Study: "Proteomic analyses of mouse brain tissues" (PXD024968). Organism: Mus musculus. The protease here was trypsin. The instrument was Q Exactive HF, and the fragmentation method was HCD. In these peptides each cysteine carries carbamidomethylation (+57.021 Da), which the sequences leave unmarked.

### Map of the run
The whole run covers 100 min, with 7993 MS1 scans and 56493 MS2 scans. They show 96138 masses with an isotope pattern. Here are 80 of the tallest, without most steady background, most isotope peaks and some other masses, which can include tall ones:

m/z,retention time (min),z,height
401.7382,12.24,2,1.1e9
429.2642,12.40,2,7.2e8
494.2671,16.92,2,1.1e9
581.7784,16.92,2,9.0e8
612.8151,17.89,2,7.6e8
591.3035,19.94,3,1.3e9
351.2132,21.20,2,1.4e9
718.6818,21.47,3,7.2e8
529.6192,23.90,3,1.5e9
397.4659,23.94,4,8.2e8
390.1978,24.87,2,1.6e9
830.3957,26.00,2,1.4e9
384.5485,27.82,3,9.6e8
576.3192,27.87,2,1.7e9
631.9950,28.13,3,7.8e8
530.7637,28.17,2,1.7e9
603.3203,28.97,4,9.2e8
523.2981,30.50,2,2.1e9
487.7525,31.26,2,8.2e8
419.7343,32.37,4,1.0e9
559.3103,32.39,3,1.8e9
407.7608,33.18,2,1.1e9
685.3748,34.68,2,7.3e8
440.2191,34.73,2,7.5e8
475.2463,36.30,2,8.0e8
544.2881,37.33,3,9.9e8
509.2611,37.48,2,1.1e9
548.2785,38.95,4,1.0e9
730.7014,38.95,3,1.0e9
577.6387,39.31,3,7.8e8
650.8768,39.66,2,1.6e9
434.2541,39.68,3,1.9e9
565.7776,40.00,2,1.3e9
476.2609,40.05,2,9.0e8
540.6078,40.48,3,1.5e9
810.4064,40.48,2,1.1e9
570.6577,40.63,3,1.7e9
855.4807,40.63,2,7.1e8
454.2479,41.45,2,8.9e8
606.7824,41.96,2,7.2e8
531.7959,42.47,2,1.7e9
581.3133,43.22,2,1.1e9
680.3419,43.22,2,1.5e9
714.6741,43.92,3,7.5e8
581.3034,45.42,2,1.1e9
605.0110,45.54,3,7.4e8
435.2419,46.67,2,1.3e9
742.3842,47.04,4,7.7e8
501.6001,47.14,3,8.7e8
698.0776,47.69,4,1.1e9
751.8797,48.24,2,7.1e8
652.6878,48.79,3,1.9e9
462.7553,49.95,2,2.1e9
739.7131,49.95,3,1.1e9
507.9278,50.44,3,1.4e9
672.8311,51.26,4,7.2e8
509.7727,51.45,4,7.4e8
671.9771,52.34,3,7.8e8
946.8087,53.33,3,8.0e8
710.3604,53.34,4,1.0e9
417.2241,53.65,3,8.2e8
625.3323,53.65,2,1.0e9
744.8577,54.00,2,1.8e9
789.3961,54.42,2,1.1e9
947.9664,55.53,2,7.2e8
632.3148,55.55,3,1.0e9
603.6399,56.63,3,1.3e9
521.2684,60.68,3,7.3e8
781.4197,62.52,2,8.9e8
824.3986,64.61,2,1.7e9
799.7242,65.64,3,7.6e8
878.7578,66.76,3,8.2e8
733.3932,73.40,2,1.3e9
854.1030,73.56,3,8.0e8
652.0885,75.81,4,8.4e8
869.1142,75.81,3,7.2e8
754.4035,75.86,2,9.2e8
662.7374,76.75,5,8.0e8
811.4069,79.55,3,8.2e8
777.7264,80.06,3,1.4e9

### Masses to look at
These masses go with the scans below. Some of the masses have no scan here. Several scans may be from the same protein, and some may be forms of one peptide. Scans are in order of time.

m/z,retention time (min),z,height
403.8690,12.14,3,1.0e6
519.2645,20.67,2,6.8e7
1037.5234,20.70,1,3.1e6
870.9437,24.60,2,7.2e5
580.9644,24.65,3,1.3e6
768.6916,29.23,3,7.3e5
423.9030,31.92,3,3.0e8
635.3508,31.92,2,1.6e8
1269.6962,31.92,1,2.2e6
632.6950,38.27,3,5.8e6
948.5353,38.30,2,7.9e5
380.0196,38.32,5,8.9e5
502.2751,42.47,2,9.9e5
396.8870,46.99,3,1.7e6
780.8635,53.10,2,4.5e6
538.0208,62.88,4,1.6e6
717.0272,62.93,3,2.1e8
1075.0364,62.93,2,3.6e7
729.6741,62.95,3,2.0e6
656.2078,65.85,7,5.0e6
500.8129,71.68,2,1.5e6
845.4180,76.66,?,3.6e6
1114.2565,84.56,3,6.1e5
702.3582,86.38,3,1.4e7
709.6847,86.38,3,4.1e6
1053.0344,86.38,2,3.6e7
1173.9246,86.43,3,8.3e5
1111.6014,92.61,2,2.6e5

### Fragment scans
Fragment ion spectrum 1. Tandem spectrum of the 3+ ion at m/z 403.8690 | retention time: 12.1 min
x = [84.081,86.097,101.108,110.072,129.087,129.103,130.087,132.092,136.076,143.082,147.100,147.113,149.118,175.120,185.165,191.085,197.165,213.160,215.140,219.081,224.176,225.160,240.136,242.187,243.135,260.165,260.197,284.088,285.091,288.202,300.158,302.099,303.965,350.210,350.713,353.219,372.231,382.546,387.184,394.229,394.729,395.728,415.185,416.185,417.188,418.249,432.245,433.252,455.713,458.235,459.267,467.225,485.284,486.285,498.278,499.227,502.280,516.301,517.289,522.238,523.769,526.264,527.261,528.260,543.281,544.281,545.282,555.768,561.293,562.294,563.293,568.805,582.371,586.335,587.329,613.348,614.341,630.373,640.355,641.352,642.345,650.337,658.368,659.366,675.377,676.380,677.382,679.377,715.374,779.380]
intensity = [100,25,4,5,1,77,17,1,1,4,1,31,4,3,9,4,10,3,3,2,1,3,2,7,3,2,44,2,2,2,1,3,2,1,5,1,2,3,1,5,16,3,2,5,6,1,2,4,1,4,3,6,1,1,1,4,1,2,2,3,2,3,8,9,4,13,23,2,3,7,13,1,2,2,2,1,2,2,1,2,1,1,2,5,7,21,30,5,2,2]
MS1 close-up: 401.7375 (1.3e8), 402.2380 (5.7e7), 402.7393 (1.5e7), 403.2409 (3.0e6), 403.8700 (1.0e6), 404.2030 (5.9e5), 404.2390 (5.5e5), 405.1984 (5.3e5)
Rank 1: VISMEKGGNM[Oxidation]K
How sure: confident, 98%
Competing matches: nothing close
Source protein: Creatine kinase M-type (Ckm, P07310) (or a close relative)
Assignments: y1 (147.11), y5 (522.24), y6 (650.34), y7 (779.38), y8++ (455.71), y9++ (499.23), y10++ (555.77), b2 (213.16), y1-H2O (129.10), y1-NH3 (130.09), y5-CH4SO (458.24), y6-CH4SO (586.34), y7-CH4SO (715.37), y9-CH4SO++ (467.23), y10-CH4SO++ (523.77), a2 (185.17), Imm-K-NH3 (84.08), Imm-L/I (86.10), Imm-K (101.11)

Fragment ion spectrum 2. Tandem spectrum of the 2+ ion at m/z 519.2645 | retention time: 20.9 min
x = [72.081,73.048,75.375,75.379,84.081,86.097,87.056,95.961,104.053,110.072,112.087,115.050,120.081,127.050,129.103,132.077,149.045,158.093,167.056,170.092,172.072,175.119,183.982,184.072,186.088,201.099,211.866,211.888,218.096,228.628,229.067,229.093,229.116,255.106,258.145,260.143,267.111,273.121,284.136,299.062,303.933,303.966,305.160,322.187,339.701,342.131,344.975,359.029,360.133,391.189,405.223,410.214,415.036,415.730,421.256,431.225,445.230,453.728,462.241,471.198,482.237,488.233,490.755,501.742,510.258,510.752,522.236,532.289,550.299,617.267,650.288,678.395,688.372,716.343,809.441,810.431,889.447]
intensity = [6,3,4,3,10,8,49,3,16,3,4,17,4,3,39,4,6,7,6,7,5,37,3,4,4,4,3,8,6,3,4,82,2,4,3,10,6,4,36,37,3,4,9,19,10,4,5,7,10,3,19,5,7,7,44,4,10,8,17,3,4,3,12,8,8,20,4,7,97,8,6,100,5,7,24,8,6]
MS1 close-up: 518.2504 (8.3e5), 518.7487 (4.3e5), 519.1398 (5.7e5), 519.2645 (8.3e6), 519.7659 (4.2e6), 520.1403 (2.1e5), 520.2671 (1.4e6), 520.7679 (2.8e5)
Rank 1: GGNMKEVFR
How sure: confident, 99%
Competing matches: nothing close
Source protein: Creatine kinase M-type (Ckm, P07310)
Assignments: y1 (175.12), y2 (322.19), y3 (421.26), y4 (550.30), y5 (678.40), y5++ (339.70), y6 (809.44), y6++ (405.22), y7++ (462.24), y8++ (490.76), b2 (115.05), b3 (229.09), b4 (360.13), b5 (488.23), b6 (617.27), b7 (716.34), y1-NH3 (158.09), y2-NH3 (305.16), y4-H2O (532.29), y7-NH3++ (453.73), y8-NH3++ (482.24), b5-NH3 (471.20), a2 (87.06), a3 (201.10), precursor-H2O++ (510.26), precursor-NH3++ (510.75), int. GN (172.07), int. KE (258.15), int. MK (260.14), Imm-V (72.08), Imm-K-NH3 (84.08), Imm-M (104.05), Imm-R-NH3 (112.09), Imm-F (120.08)

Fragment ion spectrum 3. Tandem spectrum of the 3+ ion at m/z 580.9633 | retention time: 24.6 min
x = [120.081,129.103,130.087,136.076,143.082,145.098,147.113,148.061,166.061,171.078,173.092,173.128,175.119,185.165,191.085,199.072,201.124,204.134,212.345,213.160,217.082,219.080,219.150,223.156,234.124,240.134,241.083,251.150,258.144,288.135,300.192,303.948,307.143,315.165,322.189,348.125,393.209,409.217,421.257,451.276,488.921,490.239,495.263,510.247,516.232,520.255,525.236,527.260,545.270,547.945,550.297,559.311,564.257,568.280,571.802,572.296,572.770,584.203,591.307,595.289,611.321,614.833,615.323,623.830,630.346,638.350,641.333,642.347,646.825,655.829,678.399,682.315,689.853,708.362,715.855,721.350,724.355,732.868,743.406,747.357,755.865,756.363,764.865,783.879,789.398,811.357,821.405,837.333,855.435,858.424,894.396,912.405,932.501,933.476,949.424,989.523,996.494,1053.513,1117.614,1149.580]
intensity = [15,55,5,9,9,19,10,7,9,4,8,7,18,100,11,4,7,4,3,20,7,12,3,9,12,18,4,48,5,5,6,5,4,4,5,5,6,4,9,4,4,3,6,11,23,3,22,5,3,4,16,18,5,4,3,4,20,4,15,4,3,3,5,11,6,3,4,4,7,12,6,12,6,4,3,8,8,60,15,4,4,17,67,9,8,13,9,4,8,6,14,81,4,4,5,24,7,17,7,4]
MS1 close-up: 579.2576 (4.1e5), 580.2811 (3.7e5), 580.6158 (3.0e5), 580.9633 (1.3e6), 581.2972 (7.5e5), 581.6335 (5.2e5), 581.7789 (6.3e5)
Against scan 1, this peptide measures about 531.28 Da heavier. The peaks in common include scan 1's b2. Shifted by that mass, divided by the ion's charge: that scan's y1 to 678.40 (y5 here), y5 to 1053.51 (y9 here), y8++ to 721.35 (y12++ here), y9++ to 764.87 (y13++ here), y10++ to 821.41 (y14++ here).
Rank 1: VISMEKGGNM[Oxidation]KEVFR
How sure: confident, 99%
Competing matches: nothing close
Source protein: Creatine kinase M-type (Ckm, P07310)
Assignments: y1 (175.12), y2 (322.19), y3 (421.26), y4 (550.30), y5 (678.40), y8 (996.49), y9 (1053.51), y9++ (527.26), y10++ (591.31), y11++ (655.83), y12++ (721.35), y13++ (764.87), y13+++ (510.25), y14++ (821.41), b2 (213.16), b3 (300.19), b14++ (783.88), y8-CH4SO (932.50), y8-NH3++ (490.24), y9-CH4SO++ (495.26), y10-CH4SO (1117.61), y10-CH4SO++ (559.31), y11-CH4SO++ (623.83), y11-H2O++ (646.83), y13-CH4SO++ (732.87), y13-H2O++ (755.87), y13-NH3++ (756.36), a2 (185.17), int. EKG (315.17), int. SME (348.13), Imm-F (120.08)
Further peaks fit a co-eluting peptide: LHTESGEFSR [z=2] - b2 (251.15), y3 (409.22), y6 (682.32), y7 (811.36), y8 (912.41)

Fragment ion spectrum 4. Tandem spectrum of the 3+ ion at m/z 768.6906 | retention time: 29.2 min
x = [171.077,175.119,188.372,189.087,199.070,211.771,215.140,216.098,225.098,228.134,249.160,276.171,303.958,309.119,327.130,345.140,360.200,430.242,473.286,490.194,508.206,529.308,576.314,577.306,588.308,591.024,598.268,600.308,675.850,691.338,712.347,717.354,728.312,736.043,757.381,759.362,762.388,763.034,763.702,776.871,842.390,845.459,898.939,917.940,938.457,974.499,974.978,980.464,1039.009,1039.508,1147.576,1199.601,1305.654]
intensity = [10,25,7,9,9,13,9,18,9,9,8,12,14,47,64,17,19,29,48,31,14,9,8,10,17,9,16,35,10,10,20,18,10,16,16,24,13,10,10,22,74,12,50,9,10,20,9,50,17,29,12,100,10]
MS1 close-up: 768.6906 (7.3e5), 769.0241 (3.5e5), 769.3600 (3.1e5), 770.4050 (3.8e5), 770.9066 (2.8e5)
Rank 1: ESQYLMESHPEQKEDIGQR
How sure: confident, 99%
Competing matches: nothing close
Source protein: Spectrin beta chain, erythrocytic (Sptb, P15508)
Assignments: y1 (175.12), y3 (360.20), y4 (473.29), y5 (588.31), y6 (717.35), y7 (845.46), y10 (1199.60), y10++ (600.31), y12++ (712.35), y13++ (776.87), y14++ (842.39), y15++ (898.94), y16++ (980.46), b3 (345.14), b4 (508.21), b2-H2O (199.07), b3-H2O (327.13), b4-H2O (490.19), a2 (189.09), int. SQ (216.10), int. SH (225.10)

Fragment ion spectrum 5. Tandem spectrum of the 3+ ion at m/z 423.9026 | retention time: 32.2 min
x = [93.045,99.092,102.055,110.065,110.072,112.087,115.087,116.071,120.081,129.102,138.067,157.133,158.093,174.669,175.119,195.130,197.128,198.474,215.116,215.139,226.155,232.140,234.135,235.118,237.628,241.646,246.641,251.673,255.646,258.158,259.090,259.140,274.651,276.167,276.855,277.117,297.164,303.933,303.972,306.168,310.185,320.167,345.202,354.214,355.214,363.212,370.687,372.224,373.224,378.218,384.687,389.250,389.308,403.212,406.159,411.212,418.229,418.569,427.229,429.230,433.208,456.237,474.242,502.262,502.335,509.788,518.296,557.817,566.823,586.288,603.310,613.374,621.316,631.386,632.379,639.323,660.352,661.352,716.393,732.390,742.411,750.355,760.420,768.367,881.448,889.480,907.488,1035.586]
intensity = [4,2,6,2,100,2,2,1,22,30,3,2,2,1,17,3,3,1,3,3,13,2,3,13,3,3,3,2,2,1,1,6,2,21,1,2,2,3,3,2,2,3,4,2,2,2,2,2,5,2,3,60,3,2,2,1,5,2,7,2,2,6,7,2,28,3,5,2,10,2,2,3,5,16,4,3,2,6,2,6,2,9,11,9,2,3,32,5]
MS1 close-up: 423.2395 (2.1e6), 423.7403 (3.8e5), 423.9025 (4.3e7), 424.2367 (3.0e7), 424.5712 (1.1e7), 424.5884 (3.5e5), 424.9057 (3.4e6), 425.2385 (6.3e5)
Rank 1: HPKFEEILTR
How sure: confident, 99%
Competing matches: nothing close
Source protein: Creatine kinase M-type (Ckm, P07310)
Assignments: y1 (175.12), y2 (276.17), y3 (389.25), y3++ (195.13), y4 (502.34), y4++ (251.67), y6 (760.42), y7 (907.49), y8 (1035.59), y8++ (518.30), y9++ (566.82), y9+++ (378.22), b2 (235.12), b3 (363.21), b4++ (255.65), b5 (639.32), b5++ (320.17), b6 (768.37), b6++ (384.69), b7 (881.45), y1-NH3 (158.09), y2-H2O (258.16), y2-NH3 (259.14), y3-NH3 (372.22), y5-H2O (613.37), y6-H2O (742.41), y7-H2O (889.48), y8-NH3++ (509.79), y9-H2O++ (557.82), b3-H2O (345.20), b4-H2O++ (246.64), b5-H2O (621.32), b6-H2O (750.36), precursor-NH3+++ (418.23), int. LT-H2O (197.13), int. LT (215.14), int. PK (226.16), int. EE (259.09), int. FE (277.12), int. PKF (373.22), int. FEE (406.16), int. PKFE (502.26), Imm-E (102.06), Imm-H (110.07), Imm-R-NH3 (112.09), Imm-F (120.08)

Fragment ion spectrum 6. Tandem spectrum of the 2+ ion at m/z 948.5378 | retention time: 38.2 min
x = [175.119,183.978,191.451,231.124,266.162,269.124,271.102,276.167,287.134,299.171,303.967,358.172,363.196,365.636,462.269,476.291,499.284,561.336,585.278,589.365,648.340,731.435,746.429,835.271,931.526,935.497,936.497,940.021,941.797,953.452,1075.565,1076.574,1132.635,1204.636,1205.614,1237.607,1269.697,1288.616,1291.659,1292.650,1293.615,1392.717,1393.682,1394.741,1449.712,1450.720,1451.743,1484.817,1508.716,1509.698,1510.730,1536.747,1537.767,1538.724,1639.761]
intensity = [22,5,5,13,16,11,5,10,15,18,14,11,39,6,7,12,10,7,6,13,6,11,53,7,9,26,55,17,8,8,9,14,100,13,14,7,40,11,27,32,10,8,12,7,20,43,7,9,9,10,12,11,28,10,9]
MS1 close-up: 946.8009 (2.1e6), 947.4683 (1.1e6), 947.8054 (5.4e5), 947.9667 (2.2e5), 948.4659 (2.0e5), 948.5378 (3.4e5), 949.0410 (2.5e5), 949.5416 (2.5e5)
Relative to scan 5, this peptide measures about 626.38 Da heavier. Recurring here: that scan's y1 and y2. Moved by the same mass: that scan's b6 to 1394.74 (b12 here).
Rank 1: LANLSKHPKFEEILTR
How sure: confident, 99%
Competing matches: nothing close
Source protein: Creatine kinase M-type (Ckm, P07310)
Assignments: y1 (175.12), y2 (276.17), y9 (1132.64), y10 (1269.70), y12 (1484.82), b3 (299.17), b5 (499.28), b12 (1394.74), b7-H2O (746.43), precursor-NH3++ (940.02)

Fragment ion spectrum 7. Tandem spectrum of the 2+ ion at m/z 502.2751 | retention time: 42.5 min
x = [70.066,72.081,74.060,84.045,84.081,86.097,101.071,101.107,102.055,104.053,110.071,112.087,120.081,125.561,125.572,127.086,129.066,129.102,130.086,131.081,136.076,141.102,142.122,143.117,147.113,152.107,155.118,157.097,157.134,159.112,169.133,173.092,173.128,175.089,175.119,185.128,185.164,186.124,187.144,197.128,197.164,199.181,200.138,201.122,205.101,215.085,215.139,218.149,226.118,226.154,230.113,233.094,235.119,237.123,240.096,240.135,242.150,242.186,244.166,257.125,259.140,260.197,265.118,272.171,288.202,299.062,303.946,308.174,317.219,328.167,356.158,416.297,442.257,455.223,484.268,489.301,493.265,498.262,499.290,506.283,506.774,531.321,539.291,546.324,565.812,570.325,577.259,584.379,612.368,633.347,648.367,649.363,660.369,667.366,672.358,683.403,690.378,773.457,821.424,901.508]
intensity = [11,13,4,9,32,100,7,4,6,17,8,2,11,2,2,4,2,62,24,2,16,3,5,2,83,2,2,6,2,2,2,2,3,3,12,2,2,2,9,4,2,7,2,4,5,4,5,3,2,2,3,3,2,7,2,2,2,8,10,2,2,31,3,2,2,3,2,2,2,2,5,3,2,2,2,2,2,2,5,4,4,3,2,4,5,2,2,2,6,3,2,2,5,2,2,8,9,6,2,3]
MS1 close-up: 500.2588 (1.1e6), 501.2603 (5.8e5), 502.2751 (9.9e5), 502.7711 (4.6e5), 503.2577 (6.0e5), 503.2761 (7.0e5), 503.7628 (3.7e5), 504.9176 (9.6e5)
Rank 1: LEAGSTQVAK
How sure: probable, 90%
Competing matches: nothing close
Source protein: Storkhead-box protein 1 (Stox1, B2RQL2)
Assignments: y1 (147.11), y2 (218.15), y3 (317.22), y5 (546.32), y7 (690.38), y1-H2O (129.10), y1-NH3 (130.09), y2-H2O (200.14), y2-NH3 (201.12), y6-H2O++ (308.17), a2 (215.14), precursor-H2O++ (493.27), Imm-V (72.08), Imm-T (74.06), Imm-E-H2O (84.05), Imm-K-NH3 (84.08), Imm-L/I (86.10), Imm-Q (101.07), Imm-K (101.11), Imm-E (102.06)

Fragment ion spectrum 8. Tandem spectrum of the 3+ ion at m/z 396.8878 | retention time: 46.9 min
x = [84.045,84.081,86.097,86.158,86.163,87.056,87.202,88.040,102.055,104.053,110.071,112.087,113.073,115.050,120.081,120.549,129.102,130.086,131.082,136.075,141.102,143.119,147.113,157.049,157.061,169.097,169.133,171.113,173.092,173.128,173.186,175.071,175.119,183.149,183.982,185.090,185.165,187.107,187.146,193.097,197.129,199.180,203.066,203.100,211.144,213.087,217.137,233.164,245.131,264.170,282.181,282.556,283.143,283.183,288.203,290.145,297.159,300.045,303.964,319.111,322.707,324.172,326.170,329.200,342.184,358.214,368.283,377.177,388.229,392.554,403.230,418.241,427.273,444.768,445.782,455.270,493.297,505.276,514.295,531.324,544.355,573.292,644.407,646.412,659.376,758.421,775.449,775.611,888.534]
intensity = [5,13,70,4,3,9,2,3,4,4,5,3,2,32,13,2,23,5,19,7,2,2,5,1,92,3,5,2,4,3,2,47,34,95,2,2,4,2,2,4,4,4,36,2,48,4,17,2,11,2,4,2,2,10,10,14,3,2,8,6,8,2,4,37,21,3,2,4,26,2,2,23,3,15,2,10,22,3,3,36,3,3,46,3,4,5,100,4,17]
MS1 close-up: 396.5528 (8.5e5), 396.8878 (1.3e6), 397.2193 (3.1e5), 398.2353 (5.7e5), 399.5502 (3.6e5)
Rank 1: SDPIMLLKDR picked at isotope +1
How sure: probable, 90%
Competing matches: HYPFLLDRK - unlikely, 5%
More than one sequence is compatible with the scan.
Source protein: Pyruvate dehydrogenase E1 component subunit alpha, somatic form, mitochondrial (Pdha1, P35486)
Assignments (top candidate): y1 (175.12), y2 (290.15), y3 (418.24), y4 (531.32), y5 (644.41), y5++ (322.71), y6 (775.45), y6++ (388.23), y7 (888.53), y7++ (444.77), y8++ (493.30), y8+++ (329.20), b2 (203.07), y4-NH3 (514.30), y6-NH3 (758.42), a2 (175.07), int. PI-CO (183.15), int. DP-CO (185.09), int. PI (211.14), int. DP (213.09), int. IM-CO (217.14), int. IM (245.13), int. DPI (326.17), int. PIM (342.18), int. IML (358.21), int. PIML (455.27), Imm-K-NH3 (84.08), Imm-L/I (86.10), Imm-D (88.04), Imm-M (104.05), Imm-R-NH3 (112.09)

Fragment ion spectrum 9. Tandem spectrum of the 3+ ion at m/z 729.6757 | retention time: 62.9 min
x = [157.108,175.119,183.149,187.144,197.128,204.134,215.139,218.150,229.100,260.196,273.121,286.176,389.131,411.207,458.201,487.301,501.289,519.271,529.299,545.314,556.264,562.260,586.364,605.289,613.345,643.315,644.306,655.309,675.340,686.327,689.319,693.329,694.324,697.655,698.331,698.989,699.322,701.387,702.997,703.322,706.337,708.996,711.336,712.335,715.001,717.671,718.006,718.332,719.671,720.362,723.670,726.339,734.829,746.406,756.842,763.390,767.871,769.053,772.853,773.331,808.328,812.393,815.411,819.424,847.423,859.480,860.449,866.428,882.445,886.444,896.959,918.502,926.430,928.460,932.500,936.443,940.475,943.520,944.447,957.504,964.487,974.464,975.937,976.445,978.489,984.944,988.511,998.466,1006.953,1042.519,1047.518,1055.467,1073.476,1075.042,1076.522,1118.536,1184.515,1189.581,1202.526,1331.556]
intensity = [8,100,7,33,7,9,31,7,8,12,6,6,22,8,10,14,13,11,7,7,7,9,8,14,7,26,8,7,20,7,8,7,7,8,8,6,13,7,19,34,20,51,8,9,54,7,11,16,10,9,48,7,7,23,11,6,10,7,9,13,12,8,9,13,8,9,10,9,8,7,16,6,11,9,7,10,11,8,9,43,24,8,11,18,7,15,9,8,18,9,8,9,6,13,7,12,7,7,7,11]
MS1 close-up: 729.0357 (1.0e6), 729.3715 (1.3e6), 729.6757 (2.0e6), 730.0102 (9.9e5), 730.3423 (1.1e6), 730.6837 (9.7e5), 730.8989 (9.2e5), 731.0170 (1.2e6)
Rank 1: RGTGGVDTAAVGAVFDISNADR plus a calcium ion in place of two protons (+37.947 Da), site not determined
How sure: possible, 40%
Competing matches: nothing close
Source protein: Creatine kinase M-type (Ckm, P07310), if the peptide is right
Assignments: y1 (175.12), y5 (562.26), y6 (675.34), y11 (1202.53), y15++ (772.85), b7 (643.32), b9 (815.41), b10 (886.44), b12 (1042.52), b16++ (756.84), b21++ (1006.95), y1-H2O (157.11), y2-NH3 (273.12), y4-NH3 (458.20), y11-H2O (1184.52), b5-H2O (411.21), precursor-H2O+++ (723.67)

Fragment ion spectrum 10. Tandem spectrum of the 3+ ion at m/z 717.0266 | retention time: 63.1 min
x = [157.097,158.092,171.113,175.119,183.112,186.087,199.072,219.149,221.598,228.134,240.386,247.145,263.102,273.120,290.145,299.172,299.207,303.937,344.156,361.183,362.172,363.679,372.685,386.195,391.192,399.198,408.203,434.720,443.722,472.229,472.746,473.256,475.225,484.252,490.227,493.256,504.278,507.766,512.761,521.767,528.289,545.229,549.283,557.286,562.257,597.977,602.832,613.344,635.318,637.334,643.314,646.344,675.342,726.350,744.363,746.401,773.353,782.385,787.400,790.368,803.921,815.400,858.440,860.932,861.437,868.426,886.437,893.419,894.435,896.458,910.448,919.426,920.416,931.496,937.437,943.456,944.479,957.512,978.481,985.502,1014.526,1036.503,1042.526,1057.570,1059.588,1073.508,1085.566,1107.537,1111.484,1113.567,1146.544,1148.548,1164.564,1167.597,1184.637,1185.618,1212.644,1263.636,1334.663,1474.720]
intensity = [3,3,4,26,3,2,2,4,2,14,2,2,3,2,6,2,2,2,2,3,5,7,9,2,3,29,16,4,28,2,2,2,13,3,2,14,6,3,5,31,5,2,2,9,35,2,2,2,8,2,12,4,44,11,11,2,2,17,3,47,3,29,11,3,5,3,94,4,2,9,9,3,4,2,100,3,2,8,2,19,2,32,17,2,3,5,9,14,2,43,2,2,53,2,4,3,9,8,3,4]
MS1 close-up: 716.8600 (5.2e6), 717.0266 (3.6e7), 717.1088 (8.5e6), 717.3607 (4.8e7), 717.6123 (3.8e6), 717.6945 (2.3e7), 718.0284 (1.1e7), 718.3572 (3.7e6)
Rank 1: RGTGGVDTAAVGAVFDISNADR
How sure: confident, 99%
Competing matches: nothing close
Source protein: Creatine kinase M-type (Ckm, P07310)
Assignments: y1 (175.12), y2 (290.15), y3 (361.18), y4 (475.23), y5 (562.26), y6 (675.34), y7 (790.37), y8 (937.44), y9 (1036.50), y10 (1107.54), y11 (1164.56), y12 (1263.64), y13 (1334.66), y17++ (860.93), b3++ (158.09), b6 (528.29), b7 (643.31), b8 (744.36), b8++ (372.69), b9 (815.40), b9++ (408.20), b10 (886.44), b10++ (443.72), b11 (985.50), b11++ (493.26), b12 (1042.53), b12++ (521.77), b13 (1113.57), b13++ (557.29), b16 (1474.72), y2-NH3 (273.12), y3-NH3 (344.16), y5-NH3 (545.23), y8-H2O (919.43), y8-NH3 (920.42), y11-H2O (1146.54), b8-H2O (726.35), b8-H2O++ (363.68), b9-H2O++ (399.20), b10-H2O (868.43), b10-H2O++ (434.72), b11-H2O++ (484.25), b12-H2O++ (512.76), a9 (787.40), a10 (858.44), a11 (957.51), a12 (1014.53), a13 (1085.57), int. GV (157.10), int. AV (171.11), int. NA (186.09), int. VF-CO (219.15), int. AVG (228.13), int. VF (247.15), int. FD (263.10), int. AAVG (299.17), int. VFD (362.17), y17++ M+1 (861.44)

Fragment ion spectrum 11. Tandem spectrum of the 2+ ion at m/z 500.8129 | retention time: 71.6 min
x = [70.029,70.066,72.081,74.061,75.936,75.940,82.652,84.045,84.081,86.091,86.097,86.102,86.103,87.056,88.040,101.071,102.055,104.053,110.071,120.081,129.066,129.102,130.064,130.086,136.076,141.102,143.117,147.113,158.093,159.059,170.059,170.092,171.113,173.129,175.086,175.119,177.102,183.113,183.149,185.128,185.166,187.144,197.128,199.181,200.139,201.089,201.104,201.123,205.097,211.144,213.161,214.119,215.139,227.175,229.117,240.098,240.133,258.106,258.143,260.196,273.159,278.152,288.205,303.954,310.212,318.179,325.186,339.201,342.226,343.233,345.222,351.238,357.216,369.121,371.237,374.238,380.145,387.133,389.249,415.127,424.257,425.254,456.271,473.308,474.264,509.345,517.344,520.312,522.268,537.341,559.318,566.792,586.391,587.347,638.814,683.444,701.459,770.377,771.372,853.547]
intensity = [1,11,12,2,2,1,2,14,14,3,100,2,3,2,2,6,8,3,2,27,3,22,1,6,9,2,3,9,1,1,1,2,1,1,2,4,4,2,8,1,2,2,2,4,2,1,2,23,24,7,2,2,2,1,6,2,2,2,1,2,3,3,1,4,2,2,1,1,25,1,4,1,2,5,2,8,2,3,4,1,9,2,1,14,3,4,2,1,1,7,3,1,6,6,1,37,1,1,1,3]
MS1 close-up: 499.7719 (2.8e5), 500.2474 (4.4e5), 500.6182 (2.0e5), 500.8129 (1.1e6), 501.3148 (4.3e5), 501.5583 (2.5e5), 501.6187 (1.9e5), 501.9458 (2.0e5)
Rank 1: FGLPIVNLK
How sure: confident, 99%
Competing matches: nothing close
Source protein: Collagen alpha-1(XV) chain (Col15a1, O35206)
Assignments: y1 (147.11), y2 (260.20), y3 (374.24), y4 (473.31), y5 (586.39), y6 (683.44), y6++ (342.23), y8 (853.55), b2 (205.10), b3 (318.18), y1-H2O (129.10), y1-NH3 (130.09), y3-NH3 (357.22), a2 (177.10), int. GL-CO (143.12), int. GL (171.11), int. LP-CO (183.15), int. IV-CO (185.17), int. LP (211.14), int. IV (213.16), int. VN (214.12), int. PIV (310.21), int. PIVN (424.26), int. PIVNL (537.34), Imm-P (70.07), Imm-V (72.08), Imm-K-NH3 (84.08), Imm-L/I (86.10), Imm-N (87.06), Imm-F (120.08)

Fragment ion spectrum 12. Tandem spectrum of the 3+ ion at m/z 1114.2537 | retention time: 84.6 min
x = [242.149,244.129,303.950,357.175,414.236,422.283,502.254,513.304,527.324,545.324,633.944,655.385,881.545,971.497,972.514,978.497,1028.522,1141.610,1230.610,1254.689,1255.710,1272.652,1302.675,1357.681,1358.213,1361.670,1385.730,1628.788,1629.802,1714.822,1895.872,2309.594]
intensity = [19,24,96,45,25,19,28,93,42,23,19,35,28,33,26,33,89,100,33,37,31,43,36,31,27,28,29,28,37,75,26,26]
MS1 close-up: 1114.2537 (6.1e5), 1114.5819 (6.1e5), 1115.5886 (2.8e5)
Rank 1: VADKIQLINNM[Oxidation]LDKVN[Deamidated]EMIIGGGMAFTFLK
How sure: probable, 85%
Competing matches: nothing close
Source protein: Phosphoglycerate kinase 1 (Pgk1, P09411)
Assignments: y9 (971.50), y10 (1028.52), y11 (1141.61), y12 (1254.69), y13 (1385.73), y15 (1629.80), y22++ (1230.61), b4 (414.24), b5 (527.32), b6 (655.39), b8 (881.55), b17++ (978.50), int. IQ (242.15), int. DK (244.13)

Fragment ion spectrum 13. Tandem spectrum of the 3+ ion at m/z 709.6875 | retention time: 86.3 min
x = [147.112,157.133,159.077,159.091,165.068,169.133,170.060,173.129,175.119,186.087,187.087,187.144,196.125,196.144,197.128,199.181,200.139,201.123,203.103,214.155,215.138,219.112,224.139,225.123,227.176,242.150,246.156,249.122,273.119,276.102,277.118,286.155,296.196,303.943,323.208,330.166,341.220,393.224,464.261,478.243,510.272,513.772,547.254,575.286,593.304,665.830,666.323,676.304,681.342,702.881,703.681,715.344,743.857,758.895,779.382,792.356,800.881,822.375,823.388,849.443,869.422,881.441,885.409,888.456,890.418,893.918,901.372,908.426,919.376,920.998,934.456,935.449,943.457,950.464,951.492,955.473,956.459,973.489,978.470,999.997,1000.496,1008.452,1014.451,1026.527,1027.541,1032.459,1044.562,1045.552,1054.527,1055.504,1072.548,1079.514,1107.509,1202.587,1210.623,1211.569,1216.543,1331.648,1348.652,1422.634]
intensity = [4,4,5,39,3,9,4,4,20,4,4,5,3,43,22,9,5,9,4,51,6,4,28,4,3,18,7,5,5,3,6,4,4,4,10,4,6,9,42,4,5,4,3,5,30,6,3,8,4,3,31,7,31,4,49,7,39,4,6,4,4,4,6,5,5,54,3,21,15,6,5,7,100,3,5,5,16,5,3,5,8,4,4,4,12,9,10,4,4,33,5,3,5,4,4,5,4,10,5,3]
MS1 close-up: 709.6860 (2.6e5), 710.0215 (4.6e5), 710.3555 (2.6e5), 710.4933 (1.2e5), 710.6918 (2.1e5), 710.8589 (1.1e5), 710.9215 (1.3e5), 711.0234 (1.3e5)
Rank 1: no reliable match

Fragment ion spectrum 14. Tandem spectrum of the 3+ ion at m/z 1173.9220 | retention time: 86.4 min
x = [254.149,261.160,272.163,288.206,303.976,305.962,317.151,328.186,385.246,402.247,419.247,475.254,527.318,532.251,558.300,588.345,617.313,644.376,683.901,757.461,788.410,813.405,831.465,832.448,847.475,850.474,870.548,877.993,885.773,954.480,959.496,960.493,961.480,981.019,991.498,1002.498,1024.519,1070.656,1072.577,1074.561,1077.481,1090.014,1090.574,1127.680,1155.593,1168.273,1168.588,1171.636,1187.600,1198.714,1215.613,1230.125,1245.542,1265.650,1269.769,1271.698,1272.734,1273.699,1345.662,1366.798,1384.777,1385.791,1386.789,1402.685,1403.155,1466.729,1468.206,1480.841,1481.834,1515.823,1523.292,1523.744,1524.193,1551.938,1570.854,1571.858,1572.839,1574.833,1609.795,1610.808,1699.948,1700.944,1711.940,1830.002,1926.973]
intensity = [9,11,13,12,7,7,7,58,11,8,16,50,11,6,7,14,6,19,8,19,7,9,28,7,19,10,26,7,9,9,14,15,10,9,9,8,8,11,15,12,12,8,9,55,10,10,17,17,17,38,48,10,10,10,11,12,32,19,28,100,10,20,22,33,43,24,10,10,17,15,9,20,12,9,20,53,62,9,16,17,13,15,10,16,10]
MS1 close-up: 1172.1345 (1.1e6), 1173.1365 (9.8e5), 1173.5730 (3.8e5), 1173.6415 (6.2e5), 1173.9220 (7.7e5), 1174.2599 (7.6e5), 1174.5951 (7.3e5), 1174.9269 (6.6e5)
Rank 1: DVLFLKDCVGPEVENACANPAAGTVILLENLR + a sodium ion in place of a proton (+21.982 Da) (site open)
How sure: probable, 90%
Competing matches: nothing close
Source protein: Phosphoglycerate kinase 1 (Pgk1, P09411)
Assignments: y2 (288.21), y3 (402.25), y5 (644.38), y6 (757.46), y7 (870.55), y9 (1070.66), y10 (1127.68), y11 (1198.71), y12 (1269.77), y13 (1366.80), y13++ (683.90), y14 (1480.84), y16 (1711.94), y19++ (1024.52), y23++ (1215.61), y26++ (1402.69), y27++ (1466.73), y28++ (1523.29), b3 (328.19), b4 (475.25), b5 (588.35), b7 (831.47), b8 (991.50), b9 (1090.57), b19++ (1077.48), y9-NH3++ (527.32), y16-H2O++ (847.48), precursor-NH3+++ (1168.27), int. VGP (254.15), int. LF (261.16), y14 M+1 (1481.83)

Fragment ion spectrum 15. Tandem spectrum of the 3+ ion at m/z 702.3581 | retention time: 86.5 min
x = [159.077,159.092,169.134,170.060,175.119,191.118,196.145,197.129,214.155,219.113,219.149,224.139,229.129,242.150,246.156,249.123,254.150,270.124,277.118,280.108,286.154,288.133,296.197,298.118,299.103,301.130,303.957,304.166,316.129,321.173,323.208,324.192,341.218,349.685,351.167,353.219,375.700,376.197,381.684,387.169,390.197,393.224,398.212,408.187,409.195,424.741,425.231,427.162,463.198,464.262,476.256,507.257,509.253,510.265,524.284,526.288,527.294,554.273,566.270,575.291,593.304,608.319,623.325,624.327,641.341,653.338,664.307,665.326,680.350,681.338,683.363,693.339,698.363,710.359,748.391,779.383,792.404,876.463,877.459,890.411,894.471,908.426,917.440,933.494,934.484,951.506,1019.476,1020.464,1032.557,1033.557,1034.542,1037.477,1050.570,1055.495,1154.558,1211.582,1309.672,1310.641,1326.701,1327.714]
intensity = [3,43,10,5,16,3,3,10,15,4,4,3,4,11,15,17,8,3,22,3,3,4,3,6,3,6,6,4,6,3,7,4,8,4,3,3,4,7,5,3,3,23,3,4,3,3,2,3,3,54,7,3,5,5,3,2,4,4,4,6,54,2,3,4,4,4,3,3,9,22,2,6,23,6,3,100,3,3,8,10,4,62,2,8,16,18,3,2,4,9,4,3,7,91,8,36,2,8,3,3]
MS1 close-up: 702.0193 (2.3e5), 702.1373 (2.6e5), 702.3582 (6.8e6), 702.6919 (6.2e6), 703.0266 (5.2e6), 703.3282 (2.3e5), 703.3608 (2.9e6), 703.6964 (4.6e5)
Rank 1: QIVWNGPVGVFEWEAFAR
How sure: confident, 99%
Competing matches: nothing close
Source protein: Phosphoglycerate kinase 1 (Pgk1, P09411)
Assignments: y1 (175.12), y2 (246.16), y3 (393.22), y4 (464.26), y5 (593.30), y6 (779.38), y6++ (390.20), y7 (908.43), y8 (1055.50), y9 (1154.56), y10 (1211.58), y11 (1310.64), b2 (242.15), b3 (341.22), b4 (527.29), b5 (641.34), b6 (698.36), b9 (951.51), b10 (1050.57), y2-NH3 (229.13), y3-NH3 (376.20), y5-H2O (575.29), y6-NH3++ (381.68), y7-H2O (890.41), y8-H2O (1037.48), b2-H2O (224.14), b3-H2O (323.21), b3-NH3 (324.19), b4-NH3 (510.27), b5-H2O (623.33), b6-H2O (680.35), b6-NH3 (681.34), b8-NH3 (877.46), b9-H2O (933.49), b9-NH3 (934.48), b10-H2O (1032.56), b10-NH3 (1033.56), a2 (214.16), int. PV-CO (169.13), int. AF-CO (191.12), int. PV (197.13), int. AF (219.11), int. FE-CO (249.12), int. GPV (254.15), int. FE (277.12), int. VW (286.15), int. EW-CO (288.13), int. EW-H2O (298.12), int. WN (301.13), int. GVF (304.17), int. EW (316.13), int. PVGV (353.22), int. WEA (387.17), int. FEW (463.20), Imm-W (159.09)

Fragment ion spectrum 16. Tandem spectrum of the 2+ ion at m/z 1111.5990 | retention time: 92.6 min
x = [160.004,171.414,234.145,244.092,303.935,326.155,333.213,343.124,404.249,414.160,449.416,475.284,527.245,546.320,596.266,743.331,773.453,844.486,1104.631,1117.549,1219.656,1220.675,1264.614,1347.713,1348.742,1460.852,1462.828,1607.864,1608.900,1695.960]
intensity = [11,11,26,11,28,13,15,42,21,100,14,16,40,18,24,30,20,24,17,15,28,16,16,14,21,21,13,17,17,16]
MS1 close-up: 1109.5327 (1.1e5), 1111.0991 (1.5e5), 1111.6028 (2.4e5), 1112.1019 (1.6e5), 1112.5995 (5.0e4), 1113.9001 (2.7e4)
Rank 1: TVQGERWKTTPYQVAAGISK picked at isotope +2
How sure: probable, 90%
Competing matches: nothing close
Source protein: Threonine--tRNA ligase 2, cytoplasmic (Tars3, Q8BLY2)
Assignments: y2 (234.15), y4 (404.25), y5 (475.28), y6 (546.32), y8 (773.45)

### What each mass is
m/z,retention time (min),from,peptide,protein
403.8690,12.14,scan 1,VISMEKGGNM[Oxidation]K,Ckm (or a close relative)
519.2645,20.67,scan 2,GGNMKEVFR,Ckm
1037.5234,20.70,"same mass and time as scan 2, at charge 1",GGNMKEVFR,Ckm
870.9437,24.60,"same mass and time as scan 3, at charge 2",VISMEKGGNM[Oxidation]KEVFR,Ckm
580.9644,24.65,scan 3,VISMEKGGNM[Oxidation]KEVFR,Ckm
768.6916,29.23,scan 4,ESQYLMESHPEQKEDIGQR,Sptb
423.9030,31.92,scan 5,HPKFEEILTR,Ckm
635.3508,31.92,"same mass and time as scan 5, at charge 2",HPKFEEILTR,Ckm
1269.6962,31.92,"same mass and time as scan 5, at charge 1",HPKFEEILTR,Ckm
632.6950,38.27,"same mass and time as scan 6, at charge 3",LANLSKHPKFEEILTR,Ckm
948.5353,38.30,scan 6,LANLSKHPKFEEILTR,Ckm
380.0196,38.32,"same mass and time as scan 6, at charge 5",LANLSKHPKFEEILTR,Ckm
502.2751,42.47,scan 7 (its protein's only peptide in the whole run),LEAGSTQVAK,Stox1 (rests on one peptide)
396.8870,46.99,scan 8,SDPIMLLKDR picked at isotope +1,Pdha1
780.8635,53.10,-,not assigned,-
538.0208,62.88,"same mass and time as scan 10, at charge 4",RGTGGVDTAAVGAVFDISNADR,Ckm
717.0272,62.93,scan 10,RGTGGVDTAAVGAVFDISNADR,Ckm
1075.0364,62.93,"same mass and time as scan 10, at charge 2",RGTGGVDTAAVGAVFDISNADR,Ckm
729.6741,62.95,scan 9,RGTGGVDTAAVGAVFDISNADR + a calcium ion in place of two protons (+37.947 Da) (site open) (only a guess),"Ckm, if the peptide is right"
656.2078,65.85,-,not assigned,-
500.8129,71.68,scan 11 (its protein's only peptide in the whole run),FGLPIVNLK,Col15a1 (rests on one peptide)
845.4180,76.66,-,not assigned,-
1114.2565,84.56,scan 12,VADKIQLINNM[Oxidation]LDKVN[Deamidated]EMIIGGGMAFTFLK,Pgk1
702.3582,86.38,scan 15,QIVWNGPVGVFEWEAFAR,Pgk1
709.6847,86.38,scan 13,not assigned,-
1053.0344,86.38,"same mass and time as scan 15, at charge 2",QIVWNGPVGVFEWEAFAR,Pgk1
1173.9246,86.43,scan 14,DVLFLKDCVGPEVENACANPAAGTVILLENLR with a sodium ion in place of a proton (+21.982 Da) (unlocalised),Pgk1
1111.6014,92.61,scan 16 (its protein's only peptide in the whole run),TVQGERWKTTPYQVAAGISK picked at isotope +2,Tars3 (rests on one peptide)

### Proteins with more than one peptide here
- Scans 1, 2, 3, 5, 6 and 10: 6 peptides of Creatine kinase M-type (Ckm, P07310). These scans cover residues 237-251, 299-314 and 320-341 of its 381 residues. 1 of the peptides could also come from a close relative. Scan 9 may belong here too.
- Scans 12, 14 and 15: 3 peptides of Phosphoglycerate kinase 1 (Pgk1, P09411). These scans cover residues 92-123, 217-246 and 333-350 of its 417 residues.